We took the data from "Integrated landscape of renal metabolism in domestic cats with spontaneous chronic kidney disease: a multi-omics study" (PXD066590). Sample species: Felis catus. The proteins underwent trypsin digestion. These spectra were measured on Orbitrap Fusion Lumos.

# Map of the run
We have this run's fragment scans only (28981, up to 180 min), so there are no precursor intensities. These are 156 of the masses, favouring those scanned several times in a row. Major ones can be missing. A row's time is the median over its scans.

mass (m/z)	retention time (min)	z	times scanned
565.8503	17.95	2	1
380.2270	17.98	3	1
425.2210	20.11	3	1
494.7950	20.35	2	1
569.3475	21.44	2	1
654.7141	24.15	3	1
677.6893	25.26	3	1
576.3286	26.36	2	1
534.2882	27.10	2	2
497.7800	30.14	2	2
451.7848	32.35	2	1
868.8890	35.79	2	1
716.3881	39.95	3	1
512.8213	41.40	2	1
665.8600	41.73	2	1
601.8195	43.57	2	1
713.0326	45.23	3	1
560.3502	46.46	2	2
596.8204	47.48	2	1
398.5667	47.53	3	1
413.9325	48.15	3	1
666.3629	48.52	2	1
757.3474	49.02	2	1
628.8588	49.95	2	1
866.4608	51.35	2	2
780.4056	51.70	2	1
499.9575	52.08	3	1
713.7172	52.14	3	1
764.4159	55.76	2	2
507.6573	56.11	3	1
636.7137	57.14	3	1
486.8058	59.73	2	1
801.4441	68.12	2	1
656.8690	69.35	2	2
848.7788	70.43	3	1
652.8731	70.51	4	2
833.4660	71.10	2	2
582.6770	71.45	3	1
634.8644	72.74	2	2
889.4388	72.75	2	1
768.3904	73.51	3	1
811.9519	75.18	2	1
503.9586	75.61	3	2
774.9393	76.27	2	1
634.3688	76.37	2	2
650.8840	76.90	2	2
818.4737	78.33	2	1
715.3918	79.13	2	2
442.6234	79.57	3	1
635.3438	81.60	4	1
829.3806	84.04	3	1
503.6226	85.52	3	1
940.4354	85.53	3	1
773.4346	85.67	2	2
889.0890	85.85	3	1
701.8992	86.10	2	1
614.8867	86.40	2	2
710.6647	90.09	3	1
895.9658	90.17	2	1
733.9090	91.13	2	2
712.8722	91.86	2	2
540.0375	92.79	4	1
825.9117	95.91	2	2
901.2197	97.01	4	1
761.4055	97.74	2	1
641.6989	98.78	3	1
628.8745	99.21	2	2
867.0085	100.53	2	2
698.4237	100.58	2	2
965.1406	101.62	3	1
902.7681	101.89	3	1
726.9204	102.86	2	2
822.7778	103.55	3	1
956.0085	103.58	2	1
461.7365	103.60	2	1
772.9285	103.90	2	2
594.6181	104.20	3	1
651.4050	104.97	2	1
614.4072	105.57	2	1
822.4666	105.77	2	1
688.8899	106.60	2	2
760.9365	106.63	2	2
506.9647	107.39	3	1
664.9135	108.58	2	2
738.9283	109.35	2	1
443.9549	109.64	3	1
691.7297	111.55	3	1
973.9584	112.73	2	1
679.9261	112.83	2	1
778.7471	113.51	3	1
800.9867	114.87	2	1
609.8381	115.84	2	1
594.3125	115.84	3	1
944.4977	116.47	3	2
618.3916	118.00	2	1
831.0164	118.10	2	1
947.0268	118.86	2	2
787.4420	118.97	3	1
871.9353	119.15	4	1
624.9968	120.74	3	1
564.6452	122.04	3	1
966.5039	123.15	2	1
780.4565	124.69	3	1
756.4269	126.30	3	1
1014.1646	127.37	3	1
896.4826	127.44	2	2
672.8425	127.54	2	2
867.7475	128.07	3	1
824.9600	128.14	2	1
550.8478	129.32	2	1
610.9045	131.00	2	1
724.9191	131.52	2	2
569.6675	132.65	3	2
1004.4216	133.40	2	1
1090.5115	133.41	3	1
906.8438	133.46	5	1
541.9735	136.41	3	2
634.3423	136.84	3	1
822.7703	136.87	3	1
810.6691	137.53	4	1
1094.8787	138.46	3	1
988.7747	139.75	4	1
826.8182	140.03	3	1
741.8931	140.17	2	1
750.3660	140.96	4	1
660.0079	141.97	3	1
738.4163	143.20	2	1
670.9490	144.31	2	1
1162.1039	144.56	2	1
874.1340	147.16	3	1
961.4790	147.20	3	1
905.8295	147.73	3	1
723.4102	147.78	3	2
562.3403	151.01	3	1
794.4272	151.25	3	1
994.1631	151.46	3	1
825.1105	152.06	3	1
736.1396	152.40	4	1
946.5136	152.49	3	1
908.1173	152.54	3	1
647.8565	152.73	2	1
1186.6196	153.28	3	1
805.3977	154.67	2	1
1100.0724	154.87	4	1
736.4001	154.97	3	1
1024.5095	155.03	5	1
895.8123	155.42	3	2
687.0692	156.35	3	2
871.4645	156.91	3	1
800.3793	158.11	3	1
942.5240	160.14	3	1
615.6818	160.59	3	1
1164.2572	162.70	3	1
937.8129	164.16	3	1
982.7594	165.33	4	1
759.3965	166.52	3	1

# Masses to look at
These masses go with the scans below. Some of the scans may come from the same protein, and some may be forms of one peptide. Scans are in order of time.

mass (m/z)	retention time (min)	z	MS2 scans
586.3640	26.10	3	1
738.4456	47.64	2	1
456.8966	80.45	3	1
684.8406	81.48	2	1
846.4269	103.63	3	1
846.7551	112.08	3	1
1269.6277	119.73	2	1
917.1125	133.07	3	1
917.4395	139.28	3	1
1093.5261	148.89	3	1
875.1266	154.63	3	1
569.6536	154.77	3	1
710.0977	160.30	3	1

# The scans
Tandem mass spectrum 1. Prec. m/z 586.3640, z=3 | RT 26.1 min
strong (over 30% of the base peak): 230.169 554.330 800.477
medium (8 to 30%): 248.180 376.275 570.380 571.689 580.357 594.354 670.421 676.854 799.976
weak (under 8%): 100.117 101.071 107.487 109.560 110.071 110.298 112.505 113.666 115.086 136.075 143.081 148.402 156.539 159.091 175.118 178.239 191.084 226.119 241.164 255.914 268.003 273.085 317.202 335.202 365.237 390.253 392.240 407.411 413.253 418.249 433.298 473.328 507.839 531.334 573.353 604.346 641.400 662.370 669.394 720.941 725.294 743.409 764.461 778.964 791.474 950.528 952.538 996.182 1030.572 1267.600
Assigned peaks: 230.169 intact tag | 317.202 b1 | 376.275 y1 | 390.253 a2 | 418.249 b2 | 473.328 y2 | 507.839 y5²⁺ | 570.380 y3 | 580.357 parent-H2O³⁺ | 594.354 b7²⁺ | 670.421 y8²⁺ | 720.941 y9²⁺ | 743.409 b5
Likeliest peptide: [+229.1629]-STPVESK[+229.1629]PPK[+229.1629]
Confidence in the match: 0.99
Next best: none close
Source protein: KIAA1210 (PCLO, A0ABI7VVA1)

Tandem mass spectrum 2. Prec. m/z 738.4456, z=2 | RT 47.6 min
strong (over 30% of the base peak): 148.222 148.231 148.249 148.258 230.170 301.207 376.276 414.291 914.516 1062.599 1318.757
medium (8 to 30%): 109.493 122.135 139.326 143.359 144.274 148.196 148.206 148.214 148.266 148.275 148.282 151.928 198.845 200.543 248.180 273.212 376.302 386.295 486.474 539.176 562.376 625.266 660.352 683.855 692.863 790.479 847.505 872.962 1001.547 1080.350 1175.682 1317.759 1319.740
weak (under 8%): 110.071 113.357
Assigned peaks: 230.170 intact tag | 273.212 a1 | 301.207 b1 | 376.276 y1 | 386.295 a2 | 414.291 b2 | 562.376 y3 | 847.505 y6 | 914.516 b7 | 1001.547 b8 | 1062.599 y8 | 1175.682 y9
Likeliest peptide: [+229.1629]-AISQGVESVK[+229.1629]
Confidence in the match: 0.99
Next best: none close
Source protein: Mitochondrial import inner membrane translocase subunit TIM44 (TIMM44, A0ABI8AM27)

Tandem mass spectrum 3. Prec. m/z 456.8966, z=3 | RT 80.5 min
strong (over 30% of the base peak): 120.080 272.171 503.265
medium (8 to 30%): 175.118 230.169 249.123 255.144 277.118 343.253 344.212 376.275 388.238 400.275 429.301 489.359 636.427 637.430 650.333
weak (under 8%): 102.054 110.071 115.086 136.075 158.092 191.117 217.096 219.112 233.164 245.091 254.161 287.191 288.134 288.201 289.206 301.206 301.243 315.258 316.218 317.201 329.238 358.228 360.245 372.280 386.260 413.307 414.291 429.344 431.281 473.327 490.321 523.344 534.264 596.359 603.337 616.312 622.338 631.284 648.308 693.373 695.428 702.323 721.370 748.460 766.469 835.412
Assigned peaks: 120.080 immonium F | 158.092 y1-NH3 | 175.118 y1 | 191.117 FA-CO internal | 219.112 FA internal | 230.169 intact tag | 254.161 y2-H2O | 255.144 y2-NH3 | 272.171 y2 | 289.206 a1 | 317.201 b1 | 360.245 a2 | 388.238 b2 | 503.265 b3 | 534.264 y4 | 622.338 a4 | 631.284 y5-NH3 | 648.308 y5 | 650.333 b4 | 693.373 a5 | 702.323 y6-NH3 | 721.370 b5 | 835.412 b6
Likeliest peptide: [+229.1629]-SADFANFDPR
Confidence in the match: 0.99
Next best: none close
Source protein: Carbonic anhydrase (CA2, A0ABI7XXV4)

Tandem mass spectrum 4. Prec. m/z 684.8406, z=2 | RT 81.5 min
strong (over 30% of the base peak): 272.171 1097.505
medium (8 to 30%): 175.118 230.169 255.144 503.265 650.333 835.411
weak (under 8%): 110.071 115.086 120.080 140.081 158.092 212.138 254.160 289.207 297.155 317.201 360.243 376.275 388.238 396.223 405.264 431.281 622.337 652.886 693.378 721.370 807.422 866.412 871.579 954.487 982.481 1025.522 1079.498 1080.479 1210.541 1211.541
The same neutral mass as scan 3, at another charge. The peaks in common include that scan's b1, b2, b3, b4, b5, b6, y1 and y2.
Assigned peaks: 120.080 immonium F | 158.092 y1-NH3 | 175.118 y1 | 230.169 intact tag | 254.160 y2-H2O | 255.144 y2-NH3 | 272.171 y2 | 289.207 a1 | 317.201 b1 | 360.243 a2 | 388.238 b2 | 503.265 b3 | 622.337 a4 | 650.333 b4 | 693.378 a5 | 721.370 b5 | 807.422 a6 | 835.411 b6 | 866.412 y7 | 954.487 a7 | 982.481 b7 | 1079.498 b8-H2O | 1080.479 b8-NH3 | 1097.505 b8
Likeliest peptide: [+229.1629]-SADFANFDPR
Confidence in the match: 0.99
Next best: none close
Source protein: Carbonic anhydrase (CA2, A0ABI7XXV4)

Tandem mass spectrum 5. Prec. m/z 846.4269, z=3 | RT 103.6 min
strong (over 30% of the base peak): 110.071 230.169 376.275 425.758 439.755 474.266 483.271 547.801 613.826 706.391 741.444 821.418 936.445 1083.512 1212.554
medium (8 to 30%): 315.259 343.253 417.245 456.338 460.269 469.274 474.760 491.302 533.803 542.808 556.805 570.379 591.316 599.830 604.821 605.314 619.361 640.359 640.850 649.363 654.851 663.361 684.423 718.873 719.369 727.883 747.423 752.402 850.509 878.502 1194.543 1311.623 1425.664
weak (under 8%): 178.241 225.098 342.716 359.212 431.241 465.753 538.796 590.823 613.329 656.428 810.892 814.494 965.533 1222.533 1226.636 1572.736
Assigned peaks: 110.071 immonium H | 225.098 HS internal | 230.169 intact tag | 315.259 a1 | 343.253 b1 | 376.275 y1 | 431.241 b6-NH3²⁺ | 439.755 b6²⁺ | 456.338 b2 | 474.266 b7-H2O²⁺ | 474.760 b7-NH3²⁺ | 483.271 b7²⁺ | 491.302 y2 | 547.801 b8-H2O²⁺ | 556.805 b8²⁺ | 570.379 b3 | 604.821 b9-H2O²⁺ | 605.314 b9-NH3²⁺ | 613.826 b9²⁺ | 619.361 y3 | 654.851 b10-NH3²⁺ | 656.428 a4 | 663.361 b10²⁺ | 684.423 b4 | 706.391 y4 | 718.873 b11-H2O²⁺ | 719.369 b11-NH3²⁺ | 727.883 b11²⁺ | 741.444 b5 | 821.418 y5 | 850.509 a6 | 878.502 b6 | 936.445 y6 | 965.533 b7 | 1083.512 y7 | 1194.543 y8-H2O | 1212.554 y8 | 1226.636 b9 | 1311.623 y9 | 1425.664 y10 | 1572.736 y11
Likeliest peptide: [+229.1629]-IINNGHSFNVEFDDSQDK[+229.1629]
Confidence in the match: 0.99
Next best: none close
Source protein: Carbonic anhydrase (CA2, A0ABI7XXV4)

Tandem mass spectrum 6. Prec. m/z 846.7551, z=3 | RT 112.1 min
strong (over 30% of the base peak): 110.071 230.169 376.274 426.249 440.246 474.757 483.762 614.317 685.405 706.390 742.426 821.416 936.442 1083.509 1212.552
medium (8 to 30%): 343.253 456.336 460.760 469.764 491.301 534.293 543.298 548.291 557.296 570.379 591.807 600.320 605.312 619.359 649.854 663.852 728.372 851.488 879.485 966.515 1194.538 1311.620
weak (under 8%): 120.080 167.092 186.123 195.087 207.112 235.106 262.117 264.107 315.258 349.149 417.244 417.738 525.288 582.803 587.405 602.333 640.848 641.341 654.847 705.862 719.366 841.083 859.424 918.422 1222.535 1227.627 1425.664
Compared with scan 5, this peptide measures about 0.98 Da heavier. Shared peaks include scan 5's y3, y4, y5, y6, y7, y8, y9 and y10. Moved by the same mass, divided by the ion's charge: scan 5's b4 to 685.405, b5 to 742.426, b6 to 879.485, b6²⁺ to 440.246, b7 to 966.515.
Assigned peaks: 110.071 immonium H | 120.080 immonium F | 167.092 GH-CO internal | 195.087 GH internal | 207.112 SF-CO internal | 230.169 intact tag | 235.106 SF internal | 262.117 FN internal | 315.258 a1 | 343.253 b1 | 349.149 SFN internal | 376.274 y1 | 440.246 b6²⁺ | 456.336 b2 | 474.757 b7-H2O²⁺ | 483.762 b7²⁺ | 491.301 y2 | 548.291 b8-H2O²⁺ | 557.296 b8²⁺ | 570.379 b3 | 602.333 y3-NH3 | 605.312 b9-H2O²⁺ | 614.317 b9²⁺ | 619.359 y3 | 654.847 b10-H2O²⁺ | 663.852 b10²⁺ | 685.405 b4 | 706.390 y4 | 719.366 b11-H2O²⁺ | 728.372 b11²⁺ | 742.426 b5 | 821.416 y5 | 841.083 parent-NH3³⁺ | 851.488 a6 | 859.424 b13²⁺ | 879.485 b6 | 936.442 y6 | 966.515 b7 | 1083.509 y7 | 1194.538 y8-H2O | 1212.552 y8 | 1227.627 b9 | 1311.620 y9 | 1425.664 y10
Likeliest peptide: [+229.1629]-IINN[+0.9840]GHSFNVEFDDSQDK[+229.1629]
Confidence in the match: 0.99
Next best: none close
Source protein: Carbonic anhydrase (CA2, A0ABI7XXV4)

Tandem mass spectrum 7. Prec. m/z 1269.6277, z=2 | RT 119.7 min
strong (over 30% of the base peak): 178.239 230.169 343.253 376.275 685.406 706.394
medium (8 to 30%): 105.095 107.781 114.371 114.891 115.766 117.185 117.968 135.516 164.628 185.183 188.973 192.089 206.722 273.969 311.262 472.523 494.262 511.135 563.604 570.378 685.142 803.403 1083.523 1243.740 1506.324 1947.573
Same neutral mass as scan 6, in a different charge state, but 8 min later. The peaks in common include scan 6's b1, b3, b4, y1, y4 and y7.
Assigned peaks: 230.169 intact tag | 343.253 b1 | 376.275 y1 | 570.378 b3 | 685.406 b4 | 706.394 y4 | 803.403 y5-H2O | 1083.523 y7
Likeliest peptide: [+229.1629]-IINN[+0.9840]GHSFNVEFDDSQDK[+229.1629]
Confidence in the match: 0.75
Next best: another sequence or form 0.25
Source protein: Carbonic anhydrase (CA2, A0ABI7XXV4), if the peptide is right

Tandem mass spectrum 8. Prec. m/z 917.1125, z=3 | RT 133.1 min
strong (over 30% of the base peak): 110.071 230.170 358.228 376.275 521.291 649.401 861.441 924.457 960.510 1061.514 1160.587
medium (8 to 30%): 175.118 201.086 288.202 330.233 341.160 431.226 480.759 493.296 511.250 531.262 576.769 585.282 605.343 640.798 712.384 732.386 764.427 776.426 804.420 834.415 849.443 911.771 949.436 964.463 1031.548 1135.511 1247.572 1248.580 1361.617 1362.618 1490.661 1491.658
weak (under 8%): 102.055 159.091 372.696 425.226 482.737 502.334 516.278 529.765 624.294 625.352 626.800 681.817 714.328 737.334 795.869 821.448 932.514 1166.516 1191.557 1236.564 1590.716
Assigned peaks: 102.055 immonium E | 110.071 immonium H | 159.091 immonium W | 175.118 y1 | 201.086 AE internal | 230.170 intact tag | 288.202 y2 | 330.233 a1 | 341.160 PWG internal | 358.228 b1 | 493.296 a2 | 502.334 y4 | 521.291 b2 | 531.262 y8²⁺ | 624.294 y10²⁺ | 649.401 y5 | 764.427 y6 | 776.426 a4 | 804.420 b4 | 861.441 b5 | 924.457 y7 | 932.514 a6 | 960.510 b6 | 1031.548 b7 | 1061.514 y8 | 1160.587 b8 | 1166.516 b18-NH3²⁺ | 1247.572 y10 | 1248.580 y10 13C | 1361.617 y11 | 1362.618 y11 13C | 1490.661 y12 | 1491.658 y12 13C
Likeliest peptide: [+229.1629]-QYPWGVAEVENGEHC[+57.0215]DFTILR
Confidence in the match: 0.99
Next best: none close
Source protein: Septin (SEPTIN7, A0ABI7WKN7)

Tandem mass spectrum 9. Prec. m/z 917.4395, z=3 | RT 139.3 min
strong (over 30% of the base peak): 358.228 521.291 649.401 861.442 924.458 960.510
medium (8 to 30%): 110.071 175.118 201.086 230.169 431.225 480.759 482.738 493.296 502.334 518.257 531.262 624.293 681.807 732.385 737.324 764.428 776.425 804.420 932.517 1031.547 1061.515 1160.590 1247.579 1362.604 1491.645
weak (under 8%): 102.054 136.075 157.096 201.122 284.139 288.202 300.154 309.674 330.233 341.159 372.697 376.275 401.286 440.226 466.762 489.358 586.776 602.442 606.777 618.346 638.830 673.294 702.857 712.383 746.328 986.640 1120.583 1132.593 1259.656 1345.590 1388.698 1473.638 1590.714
Relative to scan 8, the neutral mass is about 0.98 Da heavier. The peaks in common include that scan's y4, y5, y6, y7, y8, y8²⁺, y10 and y10²⁺. Shifted by that mass: that scan's y11 to 1362.604, y12 to 1491.645.
Assigned peaks: 102.054 immonium E | 110.071 immonium H | 136.075 immonium Y | 157.096 GV internal | 175.118 y1 | 201.086 AE internal | 230.169 intact tag | 284.139 PW internal | 288.202 y2 | 300.154 VAE internal | 330.233 a1 | 341.159 PWG internal | 358.228 b1 | 401.286 y3 | 440.226 PWGV internal | 493.296 a2 | 502.334 y4 | 521.291 b2 | 531.262 y8²⁺ | 586.776 y9-H2O²⁺ | 618.346 b3 | 624.293 y10²⁺ | 649.401 y5 | 673.294 y11-NH3²⁺ | 681.807 y11²⁺ | 737.324 y12-H2O²⁺ | 746.328 y12²⁺ | 764.428 y6 | 776.425 a4 | 804.420 b4 | 861.442 b5 | 924.458 y7 | 932.517 a6 | 960.510 b6 | 1031.547 b7 | 1061.515 y8 | 1132.593 a8 | 1160.590 b8 | 1247.579 y10 | 1259.656 b9 | 1345.590 y11-NH3 | 1362.604 y11 | 1388.698 b10 | 1473.638 y12-H2O | 1491.645 y12 | 1590.714 y13
Likeliest peptide: [+229.1629]-QYPWGVAEVEN[+0.9840]GEHC[+57.0215]DFTILR
Confidence in the match: 0.99
Next best: none close
Source protein: Septin (SEPTIN7, A0ABI7WKN7)

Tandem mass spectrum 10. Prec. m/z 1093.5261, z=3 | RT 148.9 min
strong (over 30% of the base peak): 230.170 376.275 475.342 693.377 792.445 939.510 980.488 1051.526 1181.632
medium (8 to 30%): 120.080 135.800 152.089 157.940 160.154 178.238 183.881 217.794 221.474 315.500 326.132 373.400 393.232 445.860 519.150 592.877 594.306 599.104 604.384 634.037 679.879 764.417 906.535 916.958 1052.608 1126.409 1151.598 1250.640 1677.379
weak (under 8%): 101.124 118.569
Assigned peaks: none made
Likeliest peptide: no peptide assigned

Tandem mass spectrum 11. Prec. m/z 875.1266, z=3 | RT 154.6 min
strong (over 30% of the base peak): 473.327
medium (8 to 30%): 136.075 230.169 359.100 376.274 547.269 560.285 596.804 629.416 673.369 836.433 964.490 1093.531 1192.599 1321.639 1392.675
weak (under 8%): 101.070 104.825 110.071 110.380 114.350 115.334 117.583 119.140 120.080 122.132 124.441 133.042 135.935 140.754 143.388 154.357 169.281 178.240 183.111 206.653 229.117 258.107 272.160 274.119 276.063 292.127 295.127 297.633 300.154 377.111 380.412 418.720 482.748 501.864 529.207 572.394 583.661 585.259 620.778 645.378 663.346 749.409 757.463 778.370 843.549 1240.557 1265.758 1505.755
Assigned peaks: 101.070 immonium Q | 133.042 immonium C(cam) | 136.075 immonium Y | 229.117 EV internal | 230.169 intact tag | 258.107 QE internal | 272.160 TLG internal | 274.119 IC[+57.0215] internal | 276.063 C[+57.0215]D internal | 292.127 YQ internal | 300.154 VEA internal | 359.100 C[+57.0215]DT-H2O internal | 376.274 y1 | 377.111 C[+57.0215]DT internal | 473.327 y2 | 560.285 b3 | 572.394 y3 | 629.416 y4 | 645.378 a4 | 673.369 b4 | 836.433 b5 | 843.549 y6 | 964.490 b6 | 1093.531 b7 | 1192.599 b8 | 1321.639 b9 | 1392.675 b10 | 1505.755 b11
Likeliest peptide: [+229.1629]-NSEIYQEVEAIC[+57.0215]DTLGVPK[+229.1629]
Confidence in the match: 0.99
Next best: none close
Source protein: Family with sequence similarity 98 member B (FAM98B, A0ABI7YT72)

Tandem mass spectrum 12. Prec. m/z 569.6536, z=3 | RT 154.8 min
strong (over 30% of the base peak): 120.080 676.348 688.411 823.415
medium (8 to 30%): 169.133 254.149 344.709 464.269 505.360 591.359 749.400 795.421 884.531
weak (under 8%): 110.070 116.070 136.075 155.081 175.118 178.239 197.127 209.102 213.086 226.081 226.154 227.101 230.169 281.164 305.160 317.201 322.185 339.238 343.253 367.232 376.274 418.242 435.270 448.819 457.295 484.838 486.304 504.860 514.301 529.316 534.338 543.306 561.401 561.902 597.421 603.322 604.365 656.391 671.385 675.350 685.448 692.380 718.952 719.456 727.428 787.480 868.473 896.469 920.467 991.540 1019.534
Assigned peaks: none made
Likeliest peptide: none found

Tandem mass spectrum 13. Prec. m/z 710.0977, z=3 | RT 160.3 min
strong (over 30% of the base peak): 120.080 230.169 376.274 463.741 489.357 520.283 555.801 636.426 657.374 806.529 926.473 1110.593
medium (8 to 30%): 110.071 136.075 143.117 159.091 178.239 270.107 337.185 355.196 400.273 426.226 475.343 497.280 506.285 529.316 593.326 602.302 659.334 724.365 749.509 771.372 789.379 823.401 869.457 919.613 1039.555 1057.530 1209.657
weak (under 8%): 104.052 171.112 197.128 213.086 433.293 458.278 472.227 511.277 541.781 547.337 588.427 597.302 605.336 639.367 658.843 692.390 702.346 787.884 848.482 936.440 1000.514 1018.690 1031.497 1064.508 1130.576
Assigned peaks: 120.080 immonium F | 143.117 GL-CO internal | 171.112 GL internal | 213.086 PD internal | 230.169 intact tag | 270.107 PDG internal | 376.274 y1 | 400.273 b2 | 489.357 y2 | 529.316 b3 | 636.426 y3 | 639.367 b4-H2O | 657.374 b4 | 749.509 y4 | 806.529 y5 | 869.457 b6 | 919.613 y6 | 926.473 b7 | 1018.690 y7 | 1039.555 b8 | 1110.593 b9 | 1209.657 b10
Likeliest peptide: [+229.1629]-AVQ[+0.9840]QPDGLAVLGIFLK[+229.1629]
Confidence in the match: 0.98
Next best: none close
Source protein: Carbonic anhydrase (CA2, A0ABI7XXV4)

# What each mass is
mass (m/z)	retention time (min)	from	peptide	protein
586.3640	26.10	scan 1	[+229.1629]-STPVESK[+229.1629]PPK[+229.1629]	PCLO
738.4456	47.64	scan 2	[+229.1629]-AISQGVESVK[+229.1629]	TIMM44
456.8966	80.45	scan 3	[+229.1629]-SADFANFDPR	CA2
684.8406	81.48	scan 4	[+229.1629]-SADFANFDPR	CA2
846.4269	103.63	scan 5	[+229.1629]-IINNGHSFNVEFDDSQDK[+229.1629]	CA2
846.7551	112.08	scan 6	[+229.1629]-IINN[+0.9840]GHSFNVEFDDSQDK[+229.1629]	CA2
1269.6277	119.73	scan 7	[+229.1629]-IINN[+0.9840]GHSFNVEFDDSQDK[+229.1629] (uncertain)	CA2, if the peptide is right
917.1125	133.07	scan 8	[+229.1629]-QYPWGVAEVENGEHC[+57.0215]DFTILR	SEPTIN7
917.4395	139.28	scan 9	[+229.1629]-QYPWGVAEVEN[+0.9840]GEHC[+57.0215]DFTILR	SEPTIN7
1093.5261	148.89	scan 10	no label	-
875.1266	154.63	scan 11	[+229.1629]-NSEIYQEVEAIC[+57.0215]DTLGVPK[+229.1629]	FAM98B
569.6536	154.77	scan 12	no label	-
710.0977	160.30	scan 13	[+229.1629]-AVQ[+0.9840]QPDGLAVLGIFLK[+229.1629]	CA2

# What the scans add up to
- Scans 3, 4, 5, 6 and 13: 3 peptides of Carbonic anhydrase (CA2, A0ABI7XXV4). These scans cover residues 59-76, 133-148 and 172-181 of its 260 residues. Scan 7 may belong here too.